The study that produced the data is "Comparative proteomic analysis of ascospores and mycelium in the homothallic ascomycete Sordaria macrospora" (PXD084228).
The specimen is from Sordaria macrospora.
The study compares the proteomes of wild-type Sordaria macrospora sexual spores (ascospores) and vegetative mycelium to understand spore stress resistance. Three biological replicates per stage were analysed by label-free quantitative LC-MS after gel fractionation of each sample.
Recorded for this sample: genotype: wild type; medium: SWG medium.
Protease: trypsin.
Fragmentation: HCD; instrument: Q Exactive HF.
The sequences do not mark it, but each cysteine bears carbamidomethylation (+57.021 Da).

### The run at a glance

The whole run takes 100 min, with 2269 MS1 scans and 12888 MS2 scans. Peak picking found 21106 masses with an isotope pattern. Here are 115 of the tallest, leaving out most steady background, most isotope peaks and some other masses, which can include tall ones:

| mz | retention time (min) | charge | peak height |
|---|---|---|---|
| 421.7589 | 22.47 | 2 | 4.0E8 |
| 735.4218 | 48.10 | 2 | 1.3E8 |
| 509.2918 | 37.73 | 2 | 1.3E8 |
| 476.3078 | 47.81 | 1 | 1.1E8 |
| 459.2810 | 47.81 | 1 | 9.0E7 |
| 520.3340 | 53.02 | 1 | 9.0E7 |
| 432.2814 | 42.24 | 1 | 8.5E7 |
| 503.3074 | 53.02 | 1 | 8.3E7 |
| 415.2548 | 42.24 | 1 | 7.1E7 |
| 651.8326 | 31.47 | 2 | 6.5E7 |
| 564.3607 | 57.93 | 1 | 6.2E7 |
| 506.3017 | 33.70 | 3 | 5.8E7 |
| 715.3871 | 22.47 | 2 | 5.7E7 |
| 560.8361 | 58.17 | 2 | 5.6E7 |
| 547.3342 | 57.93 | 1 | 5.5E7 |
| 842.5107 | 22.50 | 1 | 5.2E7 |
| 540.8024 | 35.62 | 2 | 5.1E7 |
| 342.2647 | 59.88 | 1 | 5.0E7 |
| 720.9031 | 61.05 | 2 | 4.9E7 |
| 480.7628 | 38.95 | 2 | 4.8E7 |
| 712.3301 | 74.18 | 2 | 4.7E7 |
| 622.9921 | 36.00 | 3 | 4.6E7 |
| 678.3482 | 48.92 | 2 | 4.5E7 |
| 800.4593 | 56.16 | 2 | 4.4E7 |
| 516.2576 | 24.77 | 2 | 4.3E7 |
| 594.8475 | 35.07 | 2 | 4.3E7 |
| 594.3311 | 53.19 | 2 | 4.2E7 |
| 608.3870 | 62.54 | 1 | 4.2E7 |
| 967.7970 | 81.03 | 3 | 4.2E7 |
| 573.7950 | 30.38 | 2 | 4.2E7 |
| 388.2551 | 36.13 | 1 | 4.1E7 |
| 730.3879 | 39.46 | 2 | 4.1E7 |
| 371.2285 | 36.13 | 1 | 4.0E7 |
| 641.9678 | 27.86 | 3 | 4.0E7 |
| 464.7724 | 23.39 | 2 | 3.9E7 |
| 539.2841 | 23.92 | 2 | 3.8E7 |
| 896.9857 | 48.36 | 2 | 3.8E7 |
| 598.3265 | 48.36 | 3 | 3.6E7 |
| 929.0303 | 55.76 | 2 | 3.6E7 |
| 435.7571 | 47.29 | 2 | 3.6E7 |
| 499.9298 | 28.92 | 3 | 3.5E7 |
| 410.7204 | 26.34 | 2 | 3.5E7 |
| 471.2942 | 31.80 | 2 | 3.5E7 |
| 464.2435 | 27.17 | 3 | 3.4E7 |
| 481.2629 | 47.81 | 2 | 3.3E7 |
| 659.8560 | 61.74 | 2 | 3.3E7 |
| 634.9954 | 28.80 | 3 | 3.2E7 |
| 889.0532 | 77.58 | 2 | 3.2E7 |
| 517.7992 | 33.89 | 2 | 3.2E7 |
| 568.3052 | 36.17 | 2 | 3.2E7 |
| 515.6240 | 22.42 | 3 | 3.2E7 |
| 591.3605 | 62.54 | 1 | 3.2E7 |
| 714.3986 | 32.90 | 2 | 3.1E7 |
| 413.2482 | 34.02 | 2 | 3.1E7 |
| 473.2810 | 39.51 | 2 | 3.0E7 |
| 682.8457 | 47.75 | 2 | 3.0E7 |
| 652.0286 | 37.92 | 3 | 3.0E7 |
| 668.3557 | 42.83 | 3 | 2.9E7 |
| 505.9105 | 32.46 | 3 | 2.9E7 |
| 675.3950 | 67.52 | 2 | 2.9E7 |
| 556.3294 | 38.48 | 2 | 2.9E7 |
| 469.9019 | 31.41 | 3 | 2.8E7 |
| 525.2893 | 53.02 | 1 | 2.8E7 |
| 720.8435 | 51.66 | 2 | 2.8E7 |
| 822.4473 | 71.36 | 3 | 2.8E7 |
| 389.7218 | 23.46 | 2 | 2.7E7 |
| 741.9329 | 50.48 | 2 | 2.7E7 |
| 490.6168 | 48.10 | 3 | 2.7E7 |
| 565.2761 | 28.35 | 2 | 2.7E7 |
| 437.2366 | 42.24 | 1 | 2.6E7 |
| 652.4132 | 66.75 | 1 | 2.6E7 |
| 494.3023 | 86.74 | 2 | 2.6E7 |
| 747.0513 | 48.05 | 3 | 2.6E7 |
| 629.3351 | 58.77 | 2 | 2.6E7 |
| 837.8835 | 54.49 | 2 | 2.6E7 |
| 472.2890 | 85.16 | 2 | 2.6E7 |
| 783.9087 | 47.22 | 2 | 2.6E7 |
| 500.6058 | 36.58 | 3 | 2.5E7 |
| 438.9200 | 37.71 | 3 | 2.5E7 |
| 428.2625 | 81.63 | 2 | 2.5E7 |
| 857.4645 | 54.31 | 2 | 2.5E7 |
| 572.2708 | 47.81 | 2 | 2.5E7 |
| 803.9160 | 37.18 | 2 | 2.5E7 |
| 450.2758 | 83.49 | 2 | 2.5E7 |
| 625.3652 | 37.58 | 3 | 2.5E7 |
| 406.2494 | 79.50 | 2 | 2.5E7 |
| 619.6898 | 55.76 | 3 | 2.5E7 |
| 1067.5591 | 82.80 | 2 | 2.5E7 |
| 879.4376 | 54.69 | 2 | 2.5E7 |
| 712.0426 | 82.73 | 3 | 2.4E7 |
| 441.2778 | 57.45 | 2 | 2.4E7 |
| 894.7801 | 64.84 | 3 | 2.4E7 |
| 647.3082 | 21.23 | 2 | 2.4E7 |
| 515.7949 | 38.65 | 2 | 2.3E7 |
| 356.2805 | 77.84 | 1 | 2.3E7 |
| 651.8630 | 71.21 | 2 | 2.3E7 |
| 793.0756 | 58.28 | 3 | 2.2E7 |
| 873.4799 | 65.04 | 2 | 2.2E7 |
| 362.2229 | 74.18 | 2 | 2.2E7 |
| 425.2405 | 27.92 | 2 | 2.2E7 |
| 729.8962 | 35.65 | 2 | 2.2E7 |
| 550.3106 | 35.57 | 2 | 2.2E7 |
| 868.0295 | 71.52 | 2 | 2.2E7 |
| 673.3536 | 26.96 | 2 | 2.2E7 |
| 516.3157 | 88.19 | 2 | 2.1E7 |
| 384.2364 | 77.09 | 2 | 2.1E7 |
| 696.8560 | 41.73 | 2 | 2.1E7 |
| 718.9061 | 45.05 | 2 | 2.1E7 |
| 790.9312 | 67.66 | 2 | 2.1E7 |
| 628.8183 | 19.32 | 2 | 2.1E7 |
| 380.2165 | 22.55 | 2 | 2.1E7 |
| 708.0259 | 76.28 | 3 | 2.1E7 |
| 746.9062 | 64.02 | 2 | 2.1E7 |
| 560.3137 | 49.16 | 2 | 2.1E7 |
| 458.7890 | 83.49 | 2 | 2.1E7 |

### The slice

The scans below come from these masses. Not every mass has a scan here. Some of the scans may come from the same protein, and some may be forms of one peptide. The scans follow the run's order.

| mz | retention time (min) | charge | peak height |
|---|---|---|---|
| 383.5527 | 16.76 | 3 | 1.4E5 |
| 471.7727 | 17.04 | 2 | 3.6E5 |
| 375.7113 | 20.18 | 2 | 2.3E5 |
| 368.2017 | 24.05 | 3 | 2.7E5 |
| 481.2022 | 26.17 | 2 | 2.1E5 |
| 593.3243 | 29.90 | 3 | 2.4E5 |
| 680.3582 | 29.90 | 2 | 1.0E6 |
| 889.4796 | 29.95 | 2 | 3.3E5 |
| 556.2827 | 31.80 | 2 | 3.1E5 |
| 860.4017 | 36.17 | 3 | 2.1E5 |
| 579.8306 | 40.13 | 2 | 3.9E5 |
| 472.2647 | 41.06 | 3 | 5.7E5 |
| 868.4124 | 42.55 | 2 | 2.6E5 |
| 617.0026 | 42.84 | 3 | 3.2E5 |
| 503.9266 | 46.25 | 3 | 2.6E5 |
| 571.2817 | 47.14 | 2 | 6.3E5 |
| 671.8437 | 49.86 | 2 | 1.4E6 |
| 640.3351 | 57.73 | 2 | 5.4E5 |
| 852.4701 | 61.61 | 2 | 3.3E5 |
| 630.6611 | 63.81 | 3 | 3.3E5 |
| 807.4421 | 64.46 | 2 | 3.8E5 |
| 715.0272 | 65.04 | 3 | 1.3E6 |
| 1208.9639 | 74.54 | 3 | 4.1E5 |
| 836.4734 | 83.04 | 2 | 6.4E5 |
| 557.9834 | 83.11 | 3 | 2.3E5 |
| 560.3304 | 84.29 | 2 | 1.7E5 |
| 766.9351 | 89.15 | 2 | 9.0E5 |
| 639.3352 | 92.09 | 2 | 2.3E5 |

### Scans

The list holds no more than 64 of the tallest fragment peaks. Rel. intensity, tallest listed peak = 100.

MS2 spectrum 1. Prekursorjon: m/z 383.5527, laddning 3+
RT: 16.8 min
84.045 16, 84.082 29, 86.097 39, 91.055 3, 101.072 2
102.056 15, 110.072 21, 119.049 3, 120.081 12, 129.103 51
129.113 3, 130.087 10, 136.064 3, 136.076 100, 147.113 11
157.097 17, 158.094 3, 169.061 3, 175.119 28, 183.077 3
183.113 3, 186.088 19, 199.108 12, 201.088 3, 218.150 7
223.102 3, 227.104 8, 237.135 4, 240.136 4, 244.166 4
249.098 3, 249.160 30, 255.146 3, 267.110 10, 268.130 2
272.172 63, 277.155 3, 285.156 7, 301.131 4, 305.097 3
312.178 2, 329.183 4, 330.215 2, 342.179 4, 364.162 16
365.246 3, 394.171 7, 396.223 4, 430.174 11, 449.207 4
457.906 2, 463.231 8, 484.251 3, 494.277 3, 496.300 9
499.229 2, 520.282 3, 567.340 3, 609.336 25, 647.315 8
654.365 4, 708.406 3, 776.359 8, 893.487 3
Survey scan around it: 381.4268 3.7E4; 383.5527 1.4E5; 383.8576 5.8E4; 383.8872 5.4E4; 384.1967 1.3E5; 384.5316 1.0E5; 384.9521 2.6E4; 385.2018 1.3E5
Sequence: VGVGQVPEHVK
Confidence in the match: 0.98
Marked peaks: 129.103 (a2) | 84.082 (immonium K-NH3) | 609.336 (y5) | 110.072 (immonium H) | 157.097 (b2) | 364.162 (PEH internal) | 84.045 (immonium E-H2O) | 102.056 (immonium E) | 147.113 (y1) | 130.087 (y1-NH3) | 463.231 (VPEH internal) | 285.156 (VGQ internal) | 342.179 (GVGQ internal) | 893.487 (y8) | 708.406 (y6) | 494.277 (y4-H2O) | 101.072 (immonium Q)

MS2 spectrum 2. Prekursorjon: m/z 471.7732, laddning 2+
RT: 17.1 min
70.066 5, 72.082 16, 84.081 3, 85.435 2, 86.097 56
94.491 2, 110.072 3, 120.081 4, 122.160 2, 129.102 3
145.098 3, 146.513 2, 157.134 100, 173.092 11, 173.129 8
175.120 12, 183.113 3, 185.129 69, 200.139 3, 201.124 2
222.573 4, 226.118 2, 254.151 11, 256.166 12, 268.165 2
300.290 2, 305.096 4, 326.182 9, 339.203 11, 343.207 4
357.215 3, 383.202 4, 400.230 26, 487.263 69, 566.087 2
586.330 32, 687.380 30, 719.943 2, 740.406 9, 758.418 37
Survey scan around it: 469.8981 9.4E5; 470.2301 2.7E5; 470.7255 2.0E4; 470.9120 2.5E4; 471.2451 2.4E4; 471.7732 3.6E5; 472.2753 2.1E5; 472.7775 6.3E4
Sequence: ALATVSGPAR
Confidence in the match: 0.99
Marked peaks: 157.134 (a2) | 487.263 (y5) | 185.129 (b2) | 86.097 (immonium L/I) | 758.418 (y8) | 586.330 (y6) | 687.380 (y7) | 400.230 (y4) | 72.082 (immonium V) | 175.120 (y1) | 256.166 (b3) | 339.203 (b4-H2O) | 173.092 (AT internal) | 326.182 (y3-NH3) | 740.406 (y8-H2O) | 173.129 (TV-CO internal) | 70.066 (immonium P) | 343.207 (y3) | 383.202 (y4-NH3) | 145.098 (AT-CO internal) | 183.113 (TV-H2O internal) | 357.215 (b4) | 201.124 (TV internal) | 226.118 (GPA internal)

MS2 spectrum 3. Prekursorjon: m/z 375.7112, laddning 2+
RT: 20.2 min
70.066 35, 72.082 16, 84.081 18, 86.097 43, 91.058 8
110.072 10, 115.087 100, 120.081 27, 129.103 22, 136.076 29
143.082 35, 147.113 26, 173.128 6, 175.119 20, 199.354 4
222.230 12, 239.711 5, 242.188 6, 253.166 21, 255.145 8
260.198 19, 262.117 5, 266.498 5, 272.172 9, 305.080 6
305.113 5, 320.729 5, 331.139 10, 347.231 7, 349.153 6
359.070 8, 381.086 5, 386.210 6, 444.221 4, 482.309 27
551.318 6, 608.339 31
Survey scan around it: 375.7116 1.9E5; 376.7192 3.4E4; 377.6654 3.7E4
Sequence: AAGGFSLK
Confidence in the match: 0.99
Marked peaks: 115.087 (a2) | 86.097 (immonium L/I) | 143.082 (b2) | 608.339 (y6) | 120.081 (immonium F) | 147.113 (y1) | 129.103 (y1-H2O) | 260.198 (y2) | 84.081 (immonium K-NH3) | 347.231 (y3) | 551.318 (y5) | 242.188 (y2-H2O) | 349.153 (GGFS internal)

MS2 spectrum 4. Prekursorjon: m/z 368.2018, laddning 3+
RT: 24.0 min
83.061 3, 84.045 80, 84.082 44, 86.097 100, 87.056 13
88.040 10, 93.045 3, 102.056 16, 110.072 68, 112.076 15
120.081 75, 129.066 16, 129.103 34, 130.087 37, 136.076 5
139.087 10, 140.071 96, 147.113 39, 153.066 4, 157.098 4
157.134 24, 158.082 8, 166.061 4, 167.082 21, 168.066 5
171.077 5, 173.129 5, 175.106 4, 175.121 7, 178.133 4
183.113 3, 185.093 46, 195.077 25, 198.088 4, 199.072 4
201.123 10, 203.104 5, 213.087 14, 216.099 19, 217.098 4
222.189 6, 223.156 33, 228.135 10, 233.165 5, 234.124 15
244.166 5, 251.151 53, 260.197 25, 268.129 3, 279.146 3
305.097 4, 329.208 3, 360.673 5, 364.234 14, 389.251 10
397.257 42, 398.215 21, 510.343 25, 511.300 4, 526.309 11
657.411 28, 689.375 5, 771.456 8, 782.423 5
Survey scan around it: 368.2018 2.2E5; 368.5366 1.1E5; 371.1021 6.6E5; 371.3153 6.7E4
Sequence: ETTNFLHIK
Confidence in the match: 0.95
Marked peaks: 86.097 (immonium L/I) | 84.045 (immonium E-H2O) | 120.081 (immonium F) | 110.072 (immonium H) | 84.082 (immonium K-NH3) | 397.257 (y3) | 147.113 (y1) | 130.087 (y1-NH3) | 129.103 (y1-H2O) | 657.411 (y5) | 260.197 (y2) | 510.343 (y4) | 102.056 (a1) | 213.087 (b2-H2O) | 364.234 (LHI internal) | 87.056 (immonium N) | 771.456 (y6) | 203.104 (a2) | 511.300 (FLHI internal) | 329.208 (y5++)

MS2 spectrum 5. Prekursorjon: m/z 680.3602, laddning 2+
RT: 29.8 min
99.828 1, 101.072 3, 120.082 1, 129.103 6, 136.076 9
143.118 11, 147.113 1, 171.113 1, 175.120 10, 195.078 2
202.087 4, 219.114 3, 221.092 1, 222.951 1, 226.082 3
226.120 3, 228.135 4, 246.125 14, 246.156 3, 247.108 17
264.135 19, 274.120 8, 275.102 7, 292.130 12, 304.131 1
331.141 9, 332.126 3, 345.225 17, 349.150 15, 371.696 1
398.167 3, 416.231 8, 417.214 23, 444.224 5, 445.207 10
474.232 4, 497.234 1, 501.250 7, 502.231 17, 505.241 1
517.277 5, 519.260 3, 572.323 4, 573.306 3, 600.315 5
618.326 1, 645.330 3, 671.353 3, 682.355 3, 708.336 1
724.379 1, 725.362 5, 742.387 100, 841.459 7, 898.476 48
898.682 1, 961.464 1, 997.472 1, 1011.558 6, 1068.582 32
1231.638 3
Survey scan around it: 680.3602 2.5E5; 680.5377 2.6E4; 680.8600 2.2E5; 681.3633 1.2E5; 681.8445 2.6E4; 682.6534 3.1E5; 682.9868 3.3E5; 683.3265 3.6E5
Sequence: QYGIGVPQGDVAR
Confidence in the match: 0.99
Marked peaks: 742.387 (y7) | 898.476 (y9) | 1068.582 (y11) | 264.135 (a2) | 502.231 (b5-NH3) | 345.225 (y3) | 349.150 (b3) | 292.130 (b2) | 143.118 (GI-CO internal) | 175.120 (y1) | 445.207 (b4-NH3) | 331.141 (b3-H2O) | 136.076 (immonium Y) | 274.120 (b2-H2O) | 841.459 (y8) | 501.250 (b5-H2O) | 275.102 (b2-NH3) | 1011.558 (y10) | 725.362 (y7-NH3) | 600.315 (b6-H2O) | 517.277 (y5) | 444.224 (b4-H2O) | 228.135 (GIG internal) | 645.330 (y6) | 671.353 (p-H2O++) | 1231.638 (y12) | 332.126 (b3-NH3) | 226.120 (PQ internal) | 101.072 (a1) | 398.167 (PQGD internal) | 246.156 (y2) | 519.260 (b5) | 371.696 (y7++) | 724.379 (y7-H2O) | 171.113 (GI internal) | 997.472 (b10-H2O) | 497.234 (PQGDV internal) | 221.092 (YG internal) | 618.326 (b6)

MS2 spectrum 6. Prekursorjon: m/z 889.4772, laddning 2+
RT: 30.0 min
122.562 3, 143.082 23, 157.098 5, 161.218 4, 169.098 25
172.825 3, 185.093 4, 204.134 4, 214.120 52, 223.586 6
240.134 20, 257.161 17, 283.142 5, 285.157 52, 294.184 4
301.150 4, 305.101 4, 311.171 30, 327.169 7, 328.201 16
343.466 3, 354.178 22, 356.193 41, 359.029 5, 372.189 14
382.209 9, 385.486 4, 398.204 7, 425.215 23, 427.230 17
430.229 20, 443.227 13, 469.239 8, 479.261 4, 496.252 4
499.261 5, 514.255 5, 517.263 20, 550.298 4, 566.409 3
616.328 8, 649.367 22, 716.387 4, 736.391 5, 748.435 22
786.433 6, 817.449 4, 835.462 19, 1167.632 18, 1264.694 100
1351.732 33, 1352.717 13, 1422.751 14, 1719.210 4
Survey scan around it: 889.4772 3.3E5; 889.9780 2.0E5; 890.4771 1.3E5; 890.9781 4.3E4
Sequence: AAAAAASPPVNAAVVSPEGK
Confidence in the match: 0.99
Marked peaks: 1264.694 (y13) | 285.157 (b4) | 214.120 (b3) | 356.193 (b5) | 1351.732 (y14) | 311.171 (PVN internal) | 143.082 (b2) | 517.263 (y5) | 430.229 (y4) | 1167.632 (y12) | 427.230 (b6) | 257.161 (a4) | 328.201 (a5) | 1422.751 (y15) | 382.209 (PVNA internal) | 616.328 (y6) | 327.169 (AASP internal) | 786.433 (y8) | 157.098 (SP-CO internal) | 514.255 (b7) | 496.252 (b7-H2O) | 301.150 (AAAS internal) | 204.134 (y2) | 479.261 (PPVNA internal) | 550.298 (PPVNAA internal) | 294.184 (PPV internal) | 185.093 (SP internal)

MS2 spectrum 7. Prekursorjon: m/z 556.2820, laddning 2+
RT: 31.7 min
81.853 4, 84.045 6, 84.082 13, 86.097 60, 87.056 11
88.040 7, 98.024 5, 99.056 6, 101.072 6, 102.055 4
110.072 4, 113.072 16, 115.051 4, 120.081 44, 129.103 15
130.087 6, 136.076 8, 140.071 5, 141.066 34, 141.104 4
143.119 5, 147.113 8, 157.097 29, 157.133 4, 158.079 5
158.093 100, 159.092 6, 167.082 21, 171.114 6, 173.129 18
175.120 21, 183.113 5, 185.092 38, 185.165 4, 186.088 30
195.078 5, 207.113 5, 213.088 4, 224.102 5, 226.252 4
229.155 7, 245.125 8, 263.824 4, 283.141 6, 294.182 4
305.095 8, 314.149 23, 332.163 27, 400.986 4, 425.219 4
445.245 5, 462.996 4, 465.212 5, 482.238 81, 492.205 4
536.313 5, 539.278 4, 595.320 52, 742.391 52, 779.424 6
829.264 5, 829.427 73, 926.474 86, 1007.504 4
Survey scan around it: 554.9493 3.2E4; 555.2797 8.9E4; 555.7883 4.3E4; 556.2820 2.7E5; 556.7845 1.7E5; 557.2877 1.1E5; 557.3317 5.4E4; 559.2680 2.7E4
Sequence: NAPSFLGYSR
Confidence in the match: 0.99
Marked peaks: 158.093 (a2) | 926.474 (y8) | 482.238 (y4) | 829.427 (y7) | 86.097 (immonium L/I) | 595.320 (y5) | 742.391 (y6) | 120.081 (immonium F) | 185.092 (PS internal) | 186.088 (b2) | 157.097 (PS-CO internal) | 332.163 (PSF internal) | 314.149 (PSF-H2O internal) | 167.082 (PS-H2O internal) | 175.120 (y1) | 87.056 (a1) | 136.076 (immonium Y) | 245.125 (y2-NH3) | 283.141 (b3) | 171.114 (LG internal) | 445.245 (PSFL internal) | 465.212 (y4-NH3) | 143.119 (LG-CO internal) | 425.219 (y3)

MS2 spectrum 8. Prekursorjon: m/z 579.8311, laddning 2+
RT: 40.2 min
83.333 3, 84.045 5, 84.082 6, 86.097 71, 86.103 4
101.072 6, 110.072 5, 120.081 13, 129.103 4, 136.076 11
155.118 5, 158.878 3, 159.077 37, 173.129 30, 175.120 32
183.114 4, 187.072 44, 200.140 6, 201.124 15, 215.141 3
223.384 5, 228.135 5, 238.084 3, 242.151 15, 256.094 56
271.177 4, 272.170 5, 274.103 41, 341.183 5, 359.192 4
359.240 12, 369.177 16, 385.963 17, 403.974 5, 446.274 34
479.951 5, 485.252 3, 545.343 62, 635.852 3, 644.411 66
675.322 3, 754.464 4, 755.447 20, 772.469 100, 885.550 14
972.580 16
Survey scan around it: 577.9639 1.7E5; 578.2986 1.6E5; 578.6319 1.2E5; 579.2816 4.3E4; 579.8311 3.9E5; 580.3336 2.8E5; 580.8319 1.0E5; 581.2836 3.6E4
Sequence: none found

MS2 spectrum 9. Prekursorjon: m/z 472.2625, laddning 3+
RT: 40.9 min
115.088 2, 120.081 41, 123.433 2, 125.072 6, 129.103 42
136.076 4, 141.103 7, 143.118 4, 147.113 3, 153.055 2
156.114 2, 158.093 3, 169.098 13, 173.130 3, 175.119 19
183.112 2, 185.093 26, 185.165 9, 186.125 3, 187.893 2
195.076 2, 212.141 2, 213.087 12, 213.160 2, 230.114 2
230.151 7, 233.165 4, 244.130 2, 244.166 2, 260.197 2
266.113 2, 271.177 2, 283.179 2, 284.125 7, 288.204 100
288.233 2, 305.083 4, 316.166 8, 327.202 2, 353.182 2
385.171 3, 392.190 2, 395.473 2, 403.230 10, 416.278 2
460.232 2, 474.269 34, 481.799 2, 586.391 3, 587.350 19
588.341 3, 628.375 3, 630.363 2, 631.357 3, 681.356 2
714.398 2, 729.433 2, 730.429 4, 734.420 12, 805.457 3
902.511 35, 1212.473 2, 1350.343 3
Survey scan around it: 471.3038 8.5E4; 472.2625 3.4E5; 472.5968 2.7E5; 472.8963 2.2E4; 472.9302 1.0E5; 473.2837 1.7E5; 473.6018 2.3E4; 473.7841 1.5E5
Sequence: DPATKPAFLADLR
Confidence in the match: 0.99
Marked peaks: 288.204 (y2) | 120.081 (immonium F) | 902.511 (y8) | 474.269 (y4) | 185.093 (a2) | 587.350 (y5) | 175.119 (y1) | 169.098 (PA internal) | 734.420 (y6) | 213.087 (b2) | 403.230 (y3) | 316.166 (PAF internal) | 141.103 (PA-CO internal) | 284.125 (b3) | 230.151 (TK internal) | 158.093 (y1-NH3) | 805.457 (y7) | 385.171 (b4) | 212.141 (TK-H2O internal) | 266.113 (b3-H2O) | 327.202 (TKP internal) | 195.076 (b2-H2O) | 271.177 (y2-NH3) | 681.356 (b7)

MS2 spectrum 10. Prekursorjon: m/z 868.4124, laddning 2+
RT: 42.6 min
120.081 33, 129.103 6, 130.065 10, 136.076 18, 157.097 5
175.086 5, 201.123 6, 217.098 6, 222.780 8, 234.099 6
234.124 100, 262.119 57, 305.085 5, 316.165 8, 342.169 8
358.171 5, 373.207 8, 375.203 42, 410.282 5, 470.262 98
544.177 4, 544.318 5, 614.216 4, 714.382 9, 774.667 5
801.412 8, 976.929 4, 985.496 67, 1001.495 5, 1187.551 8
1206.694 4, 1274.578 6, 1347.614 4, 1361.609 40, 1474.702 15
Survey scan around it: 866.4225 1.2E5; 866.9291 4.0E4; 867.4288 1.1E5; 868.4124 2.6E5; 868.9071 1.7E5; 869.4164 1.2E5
Sequence: NFISSSDPSSPFPPEK
Confidence in the match: 0.99
Marked peaks: 234.124 (a2) | 470.262 (y4) | 985.496 (y9) | 262.119 (b2) | 375.203 (b3) | 1361.609 (y13) | 120.081 (immonium F) | 1474.702 (y14) | 714.382 (y6) | 801.412 (y7) | 1187.551 (y11) | 373.207 (y3) | 201.123 (IS internal) | 1274.578 (y12) | 129.103 (y1-H2O) | 358.171 (b3-NH3)

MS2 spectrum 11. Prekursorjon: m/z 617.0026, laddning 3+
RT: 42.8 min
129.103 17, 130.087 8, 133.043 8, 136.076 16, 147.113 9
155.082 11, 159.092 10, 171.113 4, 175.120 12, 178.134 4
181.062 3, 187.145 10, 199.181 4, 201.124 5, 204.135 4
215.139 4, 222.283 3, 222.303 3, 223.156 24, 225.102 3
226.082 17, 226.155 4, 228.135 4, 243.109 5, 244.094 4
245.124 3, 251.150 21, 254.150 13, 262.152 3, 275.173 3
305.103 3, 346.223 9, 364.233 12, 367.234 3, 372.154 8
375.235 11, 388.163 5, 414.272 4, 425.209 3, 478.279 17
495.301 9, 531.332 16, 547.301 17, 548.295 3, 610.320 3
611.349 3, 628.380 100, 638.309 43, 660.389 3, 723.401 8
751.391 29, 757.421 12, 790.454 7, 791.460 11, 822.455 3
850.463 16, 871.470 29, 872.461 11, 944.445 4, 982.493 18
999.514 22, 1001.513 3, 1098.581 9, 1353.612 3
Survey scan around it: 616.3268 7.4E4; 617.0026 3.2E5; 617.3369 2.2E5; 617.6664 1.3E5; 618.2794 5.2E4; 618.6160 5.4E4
Sequence: HILNCLVQNEPGVLSR
Confidence in the match: 0.90
Marked peaks: 628.380 (y6) | 638.309 (b5) | 751.391 (b6) | 871.470 (y8) | 223.156 (a2) | 999.514 (y9) | 251.150 (b2) | 982.493 (y9-NH3) | 478.279 (b4) | 226.082 (NE-H2O internal) | 531.332 (y5) | 850.463 (b7) | 254.150 (PGV internal) | 757.421 (y7) | 175.120 (y1) | 364.233 (b3) | 375.235 (y3) | 155.082 (PG internal) | 1098.581 (y10) | 346.223 (b3-H2O) | 723.401 (a6) | 133.043 (immonium C(cam)) | 372.154 (QNE internal) | 388.163 (LNC internal) | 243.109 (QN internal) | 201.124 (LS internal) | 228.135 (LN internal) | 244.094 (NE internal) | 262.152 (y2) | 611.349 (y6-NH3) | 367.234 (PGVL internal) | 245.124 (y2-NH3)

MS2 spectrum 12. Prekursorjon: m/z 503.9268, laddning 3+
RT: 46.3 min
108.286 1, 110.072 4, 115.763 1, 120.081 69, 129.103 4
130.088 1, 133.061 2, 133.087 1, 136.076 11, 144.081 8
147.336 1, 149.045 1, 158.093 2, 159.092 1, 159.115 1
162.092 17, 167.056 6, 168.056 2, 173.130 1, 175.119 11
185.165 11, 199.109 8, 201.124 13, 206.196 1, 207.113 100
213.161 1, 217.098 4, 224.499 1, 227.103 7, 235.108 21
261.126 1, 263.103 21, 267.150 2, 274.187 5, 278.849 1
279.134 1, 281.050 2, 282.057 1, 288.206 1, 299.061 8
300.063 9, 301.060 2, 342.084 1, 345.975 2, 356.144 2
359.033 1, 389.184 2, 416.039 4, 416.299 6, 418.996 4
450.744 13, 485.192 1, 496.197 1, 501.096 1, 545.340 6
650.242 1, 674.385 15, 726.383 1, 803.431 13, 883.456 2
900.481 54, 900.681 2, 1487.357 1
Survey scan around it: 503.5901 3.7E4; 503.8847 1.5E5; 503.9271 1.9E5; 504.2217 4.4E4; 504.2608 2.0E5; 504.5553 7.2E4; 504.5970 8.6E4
Sequence: SFFDIPEEEKLR
Confidence in the match: 0.99
Marked peaks: 207.113 (a2) | 120.081 (immonium F) | 900.481 (y7) | 263.103 (FD internal) | 235.108 (b2) | 674.385 (y5) | 803.431 (y6) | 450.744 (y7++) | 175.119 (y1) | 199.109 (PE-CO internal) | 227.103 (PE internal) | 416.299 (y3) | 545.340 (y4) | 217.098 (b2-H2O) | 883.456 (y7-NH3) | 356.144 (PEE internal) | 158.093 (y1-NH3) | 288.206 (y2) | 485.192 (PEEE internal)

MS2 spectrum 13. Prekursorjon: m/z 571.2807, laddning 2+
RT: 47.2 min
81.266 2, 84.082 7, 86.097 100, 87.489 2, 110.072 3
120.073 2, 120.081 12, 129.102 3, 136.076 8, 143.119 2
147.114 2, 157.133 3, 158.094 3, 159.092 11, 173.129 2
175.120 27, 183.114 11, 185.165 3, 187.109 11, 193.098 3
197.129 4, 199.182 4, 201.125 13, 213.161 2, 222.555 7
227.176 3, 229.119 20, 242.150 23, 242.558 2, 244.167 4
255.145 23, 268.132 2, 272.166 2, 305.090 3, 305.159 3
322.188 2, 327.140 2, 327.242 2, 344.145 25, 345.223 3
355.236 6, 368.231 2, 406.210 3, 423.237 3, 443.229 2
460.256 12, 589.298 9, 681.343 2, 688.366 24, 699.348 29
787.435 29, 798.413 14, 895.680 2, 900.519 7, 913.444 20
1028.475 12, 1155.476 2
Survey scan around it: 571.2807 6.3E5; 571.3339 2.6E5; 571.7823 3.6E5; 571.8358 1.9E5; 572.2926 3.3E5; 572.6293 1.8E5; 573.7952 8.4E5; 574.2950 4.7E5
Sequence: LDDVEFTFR
Confidence in the match: 0.99
Marked peaks: 86.097 (immonium L/I) | 699.348 (y5) | 175.120 (y1) | 344.145 (b3) | 229.119 (b2) | 913.444 (y7) | 798.413 (y6) | 201.125 (a2) | 1028.475 (y8) | 120.081 (immonium F) | 423.237 (y3) | 158.094 (y1-NH3) | 406.210 (y3-NH3) | 305.159 (y2-NH3) | 322.188 (y2) | 681.343 (y5-H2O)
Probably co-isolated: GALIVVEGLDR (2+), giving 242.150 (b3) | 355.236 (b4) | 460.256 (y4) | 589.298 (y5) | 688.366 (y6) | 787.435 (y7) | 900.519 (y8)

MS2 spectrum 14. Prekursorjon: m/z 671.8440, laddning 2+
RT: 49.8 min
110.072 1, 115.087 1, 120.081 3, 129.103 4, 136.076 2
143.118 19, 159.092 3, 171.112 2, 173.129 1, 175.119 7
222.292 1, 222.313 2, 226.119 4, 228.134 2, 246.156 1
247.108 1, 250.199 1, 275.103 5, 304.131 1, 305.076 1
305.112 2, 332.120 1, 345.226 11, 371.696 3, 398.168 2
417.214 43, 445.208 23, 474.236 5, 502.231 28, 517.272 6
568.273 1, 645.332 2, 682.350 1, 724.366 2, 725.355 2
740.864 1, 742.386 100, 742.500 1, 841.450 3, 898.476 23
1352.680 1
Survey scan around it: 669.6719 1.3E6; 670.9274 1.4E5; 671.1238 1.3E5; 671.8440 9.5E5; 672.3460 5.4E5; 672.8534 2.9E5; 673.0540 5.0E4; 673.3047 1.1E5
Compared with scan 5, the neutral mass is about 17.03 Da lighter. Shared peaks include scan 5's y2, y3, y5, y6, y7, y7++, y8 and y9. Shifted by that mass: scan 5's b2 to 275.103, b5 to 502.231.
Sequence: [Gln->pyro-Glu]-QYGIGVPQGDVAR
Confidence in the match: 0.99
Marked peaks: 742.386 (y7) | 417.214 (a4) | 502.231 (b5) | 898.476 (y9) | 445.208 (b4) | 143.118 (GI-CO internal) | 345.226 (y3) | 175.119 (y1) | 517.272 (y5) | 275.103 (b2) | 474.236 (a5) | 226.119 (PQ internal) | 371.696 (y7++) | 841.450 (y8) | 725.355 (y7-NH3) | 136.076 (immonium Y) | 645.332 (y6) | 398.168 (PQGD internal) | 228.134 (GIG internal) | 171.112 (GI internal) | 246.156 (y2) | 247.108 (a2) | 304.131 (a3) | 568.273 (PQGDVA internal)

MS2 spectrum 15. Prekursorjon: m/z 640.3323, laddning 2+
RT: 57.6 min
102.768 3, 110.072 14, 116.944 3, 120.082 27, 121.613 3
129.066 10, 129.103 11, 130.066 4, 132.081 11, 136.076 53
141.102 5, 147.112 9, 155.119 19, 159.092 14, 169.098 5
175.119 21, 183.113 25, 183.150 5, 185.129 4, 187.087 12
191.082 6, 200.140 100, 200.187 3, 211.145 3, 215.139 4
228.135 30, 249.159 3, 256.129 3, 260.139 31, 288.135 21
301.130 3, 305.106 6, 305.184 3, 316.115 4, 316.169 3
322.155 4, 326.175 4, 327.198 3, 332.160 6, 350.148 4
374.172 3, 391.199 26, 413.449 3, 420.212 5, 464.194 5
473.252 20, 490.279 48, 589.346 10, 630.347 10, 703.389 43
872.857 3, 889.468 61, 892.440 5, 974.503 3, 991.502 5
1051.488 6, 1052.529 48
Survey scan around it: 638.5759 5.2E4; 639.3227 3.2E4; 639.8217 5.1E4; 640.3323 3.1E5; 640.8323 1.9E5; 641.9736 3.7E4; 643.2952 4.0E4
Sequence: NLYWNVPAFR
Confidence in the match: 0.99
Marked peaks: 200.140 (a2) | 889.468 (y7) | 136.076 (immonium Y) | 490.279 (y4) | 1052.529 (y8) | 703.389 (y6) | 228.135 (b2) | 120.082 (immonium F) | 391.199 (b3) | 175.119 (y1) | 473.252 (y4-NH3) | 159.092 (immonium W) | 589.346 (y5) | 169.098 (PA internal) | 141.102 (PA-CO internal) | 464.194 (YWN internal) | 322.155 (YW-CO internal) | 350.148 (YW internal) | 301.130 (WN internal) | 374.172 (b3-NH3)

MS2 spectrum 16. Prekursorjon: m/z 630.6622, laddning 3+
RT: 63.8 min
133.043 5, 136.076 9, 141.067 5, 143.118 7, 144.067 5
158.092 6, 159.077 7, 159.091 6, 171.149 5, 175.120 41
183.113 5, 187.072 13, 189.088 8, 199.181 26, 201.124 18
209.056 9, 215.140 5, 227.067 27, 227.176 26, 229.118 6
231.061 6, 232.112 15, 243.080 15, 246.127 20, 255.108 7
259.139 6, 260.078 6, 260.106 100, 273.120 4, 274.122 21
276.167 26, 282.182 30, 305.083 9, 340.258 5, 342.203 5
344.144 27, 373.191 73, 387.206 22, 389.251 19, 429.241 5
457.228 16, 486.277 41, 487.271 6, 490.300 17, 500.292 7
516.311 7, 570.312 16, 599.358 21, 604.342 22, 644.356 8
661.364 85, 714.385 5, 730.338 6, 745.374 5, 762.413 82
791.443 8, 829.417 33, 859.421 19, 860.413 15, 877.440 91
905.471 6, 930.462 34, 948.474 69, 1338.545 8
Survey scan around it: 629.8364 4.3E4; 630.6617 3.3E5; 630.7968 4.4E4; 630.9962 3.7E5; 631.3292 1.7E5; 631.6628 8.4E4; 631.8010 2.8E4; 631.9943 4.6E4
Sequence: VCILLDDIADTGNTITR
Confidence in the match: 0.99
Marked peaks: 260.106 (b2) | 877.440 (y8) | 661.364 (y6) | 762.413 (y7) | 373.191 (b3) | 948.474 (y9) | 175.120 (y1) | 486.277 (b4) | 930.462 (y9-H2O) | 829.417 (b7) | 344.144 (LDD internal) | 227.176 (IL internal) | 199.181 (IL-CO internal) | 276.167 (y2) | 604.342 (y5) | 387.206 (CIL internal) | 599.358 (b5) | 274.122 (CI internal) | 246.127 (CI-CO internal) | 389.251 (y3) | 859.421 (y8-H2O) | 201.124 (LD-CO internal) | 490.300 (y4) | 457.228 (LLDD internal) | 860.413 (y8-NH3) | 232.112 (a2) | 187.072 (AD internal) | 500.292 (CILL internal) | 159.077 (TG internal) | 255.108 (TGN-H2O internal) | 229.118 (LD internal) | 231.061 (DD internal) | 158.092 (y1-NH3) | 259.139 (y2-NH3) | 714.385 (b6) | 133.043 (immonium C(cam)) | 340.258 (ILL internal) | 215.140 (TI internal) | 342.203 (LLD internal) | 141.067 (TG-H2O internal) | 273.120 (TGN internal)

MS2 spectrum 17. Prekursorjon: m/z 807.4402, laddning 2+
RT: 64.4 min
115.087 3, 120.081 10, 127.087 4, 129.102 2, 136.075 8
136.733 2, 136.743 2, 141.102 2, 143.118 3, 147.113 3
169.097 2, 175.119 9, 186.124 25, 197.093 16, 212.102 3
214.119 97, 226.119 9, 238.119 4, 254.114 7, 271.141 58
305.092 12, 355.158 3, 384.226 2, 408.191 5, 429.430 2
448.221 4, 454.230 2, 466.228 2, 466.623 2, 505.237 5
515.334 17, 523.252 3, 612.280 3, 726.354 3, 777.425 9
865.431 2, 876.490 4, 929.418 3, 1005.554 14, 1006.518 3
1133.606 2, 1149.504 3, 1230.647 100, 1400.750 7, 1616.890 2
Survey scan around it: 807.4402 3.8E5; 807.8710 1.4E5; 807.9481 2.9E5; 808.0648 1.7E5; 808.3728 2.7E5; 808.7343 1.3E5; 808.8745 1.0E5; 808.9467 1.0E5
Sequence: NVGIPQEVFDQVIR
Confidence in the match: 0.99
Marked peaks: 1230.647 (y10) | 214.119 (b2) | 271.141 (b3) | 186.124 (a2) | 515.334 (y4) | 197.093 (b2-NH3) | 1005.554 (y8) | 120.081 (immonium F) | 777.425 (y6) | 226.119 (PQ internal) | 175.119 (y1) | 254.114 (b3-NH3) | 1400.750 (y12) | 876.490 (y7) | 384.226 (b4) | 1133.606 (y9) | 454.230 (PQEV internal)

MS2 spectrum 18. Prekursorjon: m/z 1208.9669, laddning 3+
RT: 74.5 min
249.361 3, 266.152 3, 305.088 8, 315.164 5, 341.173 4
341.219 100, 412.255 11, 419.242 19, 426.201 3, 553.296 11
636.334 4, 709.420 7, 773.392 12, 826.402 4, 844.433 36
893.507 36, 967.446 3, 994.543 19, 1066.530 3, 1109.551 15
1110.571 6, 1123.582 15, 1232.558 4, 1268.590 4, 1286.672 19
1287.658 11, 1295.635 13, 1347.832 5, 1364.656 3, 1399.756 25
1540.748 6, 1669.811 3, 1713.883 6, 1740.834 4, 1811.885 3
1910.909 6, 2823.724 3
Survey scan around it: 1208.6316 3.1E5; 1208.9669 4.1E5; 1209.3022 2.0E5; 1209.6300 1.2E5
Sequence: HAPLPAADAPPAWSSAQ[Deamidated]AAVSNILYETPSPSLAPPK isolated at M+1
Confidence in the match: 0.60
Close rivals: HAPLPAADAPPAWSSAQAAVSNILYETPSPSLAPPK isolated at M+2 (0.30)
Either deamidation, or the instrument picked a heavier isotope.
Marked peaks under the best match: 341.219 (y3) | 893.507 (y9) | 844.433 (b9) | 1399.756 (y13) | 419.242 (b4) | 1286.672 (y12) | 994.543 (y10) | 1123.582 (y11) | 1295.635 (b13) | 773.392 (b8) | 553.296 (y11-H2O++) | 412.255 (y4) | 709.420 (y7) | 1713.883 (y16) | 1540.748 (b16) | 1910.909 (b20) | 315.164 (SNI internal) | 826.402 (b17-H2O++) | 1740.834 (b18) | 1669.811 (b17) | 1811.885 (b19) | 266.152 (APP internal) | 1364.656 (b14-H2O) | 426.201 (PAADA internal)

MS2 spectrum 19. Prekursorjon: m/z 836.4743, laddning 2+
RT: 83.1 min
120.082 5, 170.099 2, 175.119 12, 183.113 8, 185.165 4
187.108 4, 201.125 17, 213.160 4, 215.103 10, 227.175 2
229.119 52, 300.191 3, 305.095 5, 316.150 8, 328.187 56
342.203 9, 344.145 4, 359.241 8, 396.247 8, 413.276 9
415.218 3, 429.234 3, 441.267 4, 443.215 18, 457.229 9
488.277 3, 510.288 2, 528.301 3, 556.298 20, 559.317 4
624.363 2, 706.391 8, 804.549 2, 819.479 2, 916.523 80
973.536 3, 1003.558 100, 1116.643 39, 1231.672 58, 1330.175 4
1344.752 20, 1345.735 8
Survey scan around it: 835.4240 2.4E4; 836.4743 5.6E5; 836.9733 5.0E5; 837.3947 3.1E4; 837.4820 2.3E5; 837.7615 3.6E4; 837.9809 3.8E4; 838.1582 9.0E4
Sequence: LDVLDISPIFAEAIR
Confidence in the match: 0.99
Marked peaks: 1003.558 (y9) | 916.523 (y8) | 1231.672 (y11) | 328.187 (b3) | 229.119 (b2) | 1116.643 (y10) | 1344.752 (y12) | 556.298 (b5) | 443.215 (DVLD internal) | 201.125 (a2) | 175.119 (y1) | 215.103 (DV internal) | 413.276 (a4) | 342.203 (LDI internal) | 706.391 (y6) | 359.241 (y3) | 316.150 (DIS internal) | 120.082 (immonium F) | 213.160 (VL internal) | 441.267 (b4) | 185.165 (VL-CO internal) | 187.108 (DV-CO internal) | 559.317 (y5) | 429.234 (LDIS internal) | 300.191 (a3) | 528.301 (a5) | 488.277 (y4) | 819.479 (y7)

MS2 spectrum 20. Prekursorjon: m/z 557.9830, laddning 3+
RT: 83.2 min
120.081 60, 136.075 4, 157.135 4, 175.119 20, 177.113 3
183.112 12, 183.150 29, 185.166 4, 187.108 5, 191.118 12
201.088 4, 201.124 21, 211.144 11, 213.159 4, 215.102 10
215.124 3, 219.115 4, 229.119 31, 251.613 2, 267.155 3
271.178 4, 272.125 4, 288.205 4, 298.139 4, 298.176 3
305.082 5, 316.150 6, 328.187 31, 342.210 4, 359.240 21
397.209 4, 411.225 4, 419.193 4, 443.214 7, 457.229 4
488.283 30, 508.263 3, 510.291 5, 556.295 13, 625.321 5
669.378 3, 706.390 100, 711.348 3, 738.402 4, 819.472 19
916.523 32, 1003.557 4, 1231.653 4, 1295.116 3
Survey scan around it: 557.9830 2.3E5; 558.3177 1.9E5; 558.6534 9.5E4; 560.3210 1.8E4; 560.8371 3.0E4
The same neutral mass as scan 19, in a different charge state and at about the same time. Shared peaks include that scan's y1, y3, y4, y6, y7, y8, y9 and y11.
Sequence: LDVLDISPIFAEAIR
Confidence in the match: 0.99
Marked peaks: 706.390 (y6) | 120.081 (immonium F) | 916.523 (y8) | 229.119 (b2) | 328.187 (b3) | 488.283 (y4) | 183.150 (PI-CO internal) | 359.240 (y3) | 201.124 (a2) | 175.119 (y1) | 819.472 (y7) | 556.295 (b5) | 211.144 (PI internal) | 215.102 (DV internal) | 443.214 (DVLD internal) | 316.150 (DIS internal) | 187.108 (DV-CO internal) | 271.178 (y2-NH3) | 419.193 (FAEA internal) | 342.210 (y3-NH3) | 1003.557 (y9) | 213.159 (VL internal) | 272.125 (AEA internal) | 288.205 (y2) | 201.088 (AE internal) | 298.139 (DIS-H2O internal) | 185.166 (VL-CO internal) | 1231.653 (y11) | 738.402 (b7-H2O) | 669.378 (b6) | 298.176 (ISP internal)

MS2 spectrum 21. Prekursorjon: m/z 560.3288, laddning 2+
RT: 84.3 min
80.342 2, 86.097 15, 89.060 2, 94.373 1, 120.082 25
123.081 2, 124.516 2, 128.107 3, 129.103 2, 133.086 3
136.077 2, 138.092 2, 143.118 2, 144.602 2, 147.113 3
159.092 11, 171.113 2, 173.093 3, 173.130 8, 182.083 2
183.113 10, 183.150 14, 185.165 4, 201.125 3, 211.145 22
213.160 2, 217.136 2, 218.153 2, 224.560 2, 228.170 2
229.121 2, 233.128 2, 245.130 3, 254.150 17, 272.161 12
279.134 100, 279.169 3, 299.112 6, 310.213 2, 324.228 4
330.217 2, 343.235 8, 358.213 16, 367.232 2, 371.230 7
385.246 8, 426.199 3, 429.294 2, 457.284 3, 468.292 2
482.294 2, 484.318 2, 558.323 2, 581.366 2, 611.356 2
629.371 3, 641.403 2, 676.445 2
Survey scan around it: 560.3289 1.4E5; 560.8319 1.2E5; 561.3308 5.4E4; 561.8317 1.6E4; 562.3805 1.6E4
Sequence: VTAVLPLFPY
Confidence in the match: 0.99
Marked peaks: 279.134 (y2) | 120.082 (immonium F) | 211.145 (LP internal) | 254.150 (b3-H2O) | 358.213 (PLF internal) | 86.097 (immonium L/I) | 183.150 (LP-CO internal) | 272.161 (b3) | 183.113 (b2-H2O) | 385.246 (TAVL internal) | 173.130 (a2) | 343.235 (a4) | 371.230 (b4) | 324.228 (LPL internal) | 185.165 (VL-CO internal) | 426.199 (y3) | 173.093 (TA internal) | 201.125 (b2) | 245.130 (FP internal) | 136.077 (immonium Y) | 213.160 (VL internal) | 581.366 (b6) | 171.113 (AV internal) | 310.213 (VLP internal) | 143.118 (AV-CO internal) | 217.136 (FP-CO internal) | 676.445 (b7-H2O) | 182.083 (y1) | 484.318 (b5)

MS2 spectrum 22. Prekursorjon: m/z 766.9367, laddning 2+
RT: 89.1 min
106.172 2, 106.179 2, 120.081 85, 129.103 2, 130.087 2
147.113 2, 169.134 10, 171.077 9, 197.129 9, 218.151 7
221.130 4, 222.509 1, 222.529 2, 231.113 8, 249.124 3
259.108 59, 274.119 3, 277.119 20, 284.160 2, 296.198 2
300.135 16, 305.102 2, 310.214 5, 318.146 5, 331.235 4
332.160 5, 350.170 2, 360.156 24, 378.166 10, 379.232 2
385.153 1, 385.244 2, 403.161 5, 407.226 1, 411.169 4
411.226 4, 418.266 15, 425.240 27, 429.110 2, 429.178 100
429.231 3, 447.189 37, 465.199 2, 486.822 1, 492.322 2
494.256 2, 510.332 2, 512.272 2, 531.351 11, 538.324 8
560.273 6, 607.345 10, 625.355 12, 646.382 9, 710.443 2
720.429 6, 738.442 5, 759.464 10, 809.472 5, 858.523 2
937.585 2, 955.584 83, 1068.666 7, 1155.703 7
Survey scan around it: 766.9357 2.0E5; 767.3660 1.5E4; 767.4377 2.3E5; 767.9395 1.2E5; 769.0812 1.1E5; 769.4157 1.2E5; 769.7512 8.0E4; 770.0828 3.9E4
Sequence: [Acetyl]-SFTSIPVLDLSLAK
Confidence in the match: 0.99
Marked peaks: 120.081 (immonium F) | 955.584 (y9) | 259.108 (b2-H2O) | 447.189 (b4-H2O) | 425.240 (PVLD internal) | 360.156 (b3-H2O) | 277.119 (b2) | 418.266 (y4) | 625.355 (PVLDLS internal) | 531.351 (y5) | 169.134 (PV-CO internal) | 378.166 (b3) | 759.464 (y7) | 197.129 (PV internal) | 646.382 (y6) | 538.324 (PVLDL internal) | 1068.666 (y10) | 1155.703 (y11) | 218.151 (y2) | 560.273 (b5-H2O) | 310.214 (IPV internal) | 331.235 (y3) | 249.124 (a2) | 385.244 (LSLA internal) | 858.523 (y8) | 147.113 (y1) | 350.170 (a3) | 465.199 (b4) | 129.103 (y1-H2O) | 130.087 (y1-NH3)

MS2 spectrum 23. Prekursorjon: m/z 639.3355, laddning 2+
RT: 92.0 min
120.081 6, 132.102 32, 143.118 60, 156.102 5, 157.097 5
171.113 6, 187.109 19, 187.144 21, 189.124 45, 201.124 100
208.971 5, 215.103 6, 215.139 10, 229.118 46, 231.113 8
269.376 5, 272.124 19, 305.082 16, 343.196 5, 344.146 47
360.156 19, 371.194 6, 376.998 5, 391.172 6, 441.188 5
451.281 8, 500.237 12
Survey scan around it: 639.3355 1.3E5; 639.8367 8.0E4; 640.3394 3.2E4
Sequence: DIDVGVEFTLGI
Confidence in the match: 0.90
Marked peaks: 201.124 (a2) | 344.146 (b3) | 229.118 (b2) | 189.124 (y2) | 132.102 (y1) | 187.144 (TL-CO internal) | 272.124 (DVG internal) | 187.109 (DV-CO internal) | 500.237 (b5) | 215.139 (TL internal) | 215.103 (DV internal) | 171.113 (y2-H2O) | 120.081 (immonium F) | 371.194 (DVGV internal) | 157.097 (VG internal)

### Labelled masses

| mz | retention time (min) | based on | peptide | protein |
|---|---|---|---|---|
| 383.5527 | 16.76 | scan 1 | VGVGQVPEHVK | Fe2OG dioxygenase domain-containing protein (A0A8S8ZJZ9) |
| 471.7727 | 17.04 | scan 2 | ALATVSGPAR | Nicotinate-nucleotide pyrophosphorylase [carboxylating] (A0A8S8ZML3) |
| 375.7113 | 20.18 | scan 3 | AAGGFSLK | Nicotinate-nucleotide pyrophosphorylase [carboxylating] (A0A8S8ZML3) |
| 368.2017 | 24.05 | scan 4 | ETTNFLHIK | Glutathione S-transferase omega-like 2 (A0A8S9A670) |
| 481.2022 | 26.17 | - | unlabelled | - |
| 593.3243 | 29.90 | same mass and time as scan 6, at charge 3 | AAAAAASPPVNAAVVSPEGK | Fe2OG dioxygenase domain-containing protein (A0A8S8ZJZ9) |
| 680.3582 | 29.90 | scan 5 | QYGIGVPQGDVAR | Succinate--CoA ligase [ADP-forming] subunit beta, mitochondrial (A0A8S8ZFW9) |
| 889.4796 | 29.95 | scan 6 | AAAAAASPPVNAAVVSPEGK | Fe2OG dioxygenase domain-containing protein (A0A8S8ZJZ9) |
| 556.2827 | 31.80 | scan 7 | NAPSFLGYSR | Fe2OG dioxygenase domain-containing protein (A0A8S8ZJZ9) |
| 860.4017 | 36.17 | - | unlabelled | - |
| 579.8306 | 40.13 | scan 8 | unlabelled | - |
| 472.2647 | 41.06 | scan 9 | DPATKPAFLADLR | Fe2OG dioxygenase domain-containing protein (A0A8S8ZJZ9) |
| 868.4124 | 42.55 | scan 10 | NFISSSDPSSPFPPEK | Glutathione S-transferase omega-like 2 (A0A8S9A670) |
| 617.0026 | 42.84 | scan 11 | HILNCLVQNEPGVLSR | ACT domain-containing protein (A0A8S8ZRP7) |
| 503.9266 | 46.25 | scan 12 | SFFDIPEEEKLR | Fe2OG dioxygenase domain-containing protein (A0A8S8ZJZ9) |
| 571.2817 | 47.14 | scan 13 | LDDVEFTFR | Fe2OG dioxygenase domain-containing protein (A0A8S8ZJZ9) |
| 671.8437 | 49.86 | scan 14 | [Gln->pyro-Glu]-QYGIGVPQGDVAR | Succinate--CoA ligase [ADP-forming] subunit beta, mitochondrial (A0A8S8ZFW9) |
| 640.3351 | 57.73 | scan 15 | NLYWNVPAFR | Glutathione S-transferase omega-like 2 (A0A8S9A670) |
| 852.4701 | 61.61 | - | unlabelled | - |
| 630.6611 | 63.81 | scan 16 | VCILLDDIADTGNTITR | ribose-phosphate diphosphokinase (A0A8S8ZNB0) |
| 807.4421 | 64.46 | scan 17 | NVGIPQEVFDQVIR | Fe2OG dioxygenase domain-containing protein (A0A8S8ZJZ9) |
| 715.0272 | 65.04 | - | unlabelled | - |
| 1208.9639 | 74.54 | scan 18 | HAPLPAADAPPAWSSAQ[Deamidated]AAVSNILYETPSPSLAPPK isolated at M+1 (uncertain) | ACT domain-containing protein (A0A8S8ZRP7) |
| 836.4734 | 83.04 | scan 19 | LDVLDISPIFAEAIR | ribose-phosphate diphosphokinase (A0A8S8ZNB0) |
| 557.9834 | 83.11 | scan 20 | LDVLDISPIFAEAIR | ribose-phosphate diphosphokinase (A0A8S8ZNB0) |
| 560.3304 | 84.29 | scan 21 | VTAVLPLFPY | ribose-phosphate diphosphokinase (A0A8S8ZNB0) |
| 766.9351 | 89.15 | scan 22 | [Acetyl]-SFTSIPVLDLSLAK | Fe2OG dioxygenase domain-containing protein (A0A8S8ZJZ9) |
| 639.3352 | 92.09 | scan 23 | DIDVGVEFTLGI | Succinate--CoA ligase [ADP-forming] subunit beta, mitochondrial (A0A8S8ZFW9) |

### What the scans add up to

- Scans 1, 6, 7, 9, 12, 13, 17 and 22: 8 peptides of Fe2OG dioxygenase domain-containing protein (SMACR_05760, A0A8S8ZJZ9). These scans cover residues 2-28, 41-54, 58-69, 74-83, 294-304, 319-327 and 369-388 of its 393 residues.
- Scans 2 and 3: 2 peptides of Nicotinate-nucleotide pyrophosphorylase [carboxylating] (SMACR_12623, A0A8S8ZML3). These scans cover residues 73-82 and 177-184 of its 287 residues.
- Scans 4, 10 and 15: 3 peptides of Glutathione S-transferase omega-like 2 (SMACR_01776, A0A8S9A670). These scans cover residues 106-121 and 366-384 of its 423 residues.
- Scans 5, 14 and 23: 2 peptides of Succinate--CoA ligase [ADP-forming] subunit beta, mitochondrial (SMACR_00014, A0A8S8ZFW9). These scans cover residues 50-62 and 436-447 of its 447 residues.
- Scans 11 and 18: 2 peptides of ACT domain-containing protein (SMACR_02388, A0A8S8ZRP7). These scans cover residues 44-79 and 81-96 of its 318 residues.
- Scans 16, 19, 20 and 21: 3 peptides of ribose-phosphate diphosphokinase (SMACR_02469, A0A8S8ZNB0). These scans cover residues 90-99, 310-326 and 383-397 of its 412 residues.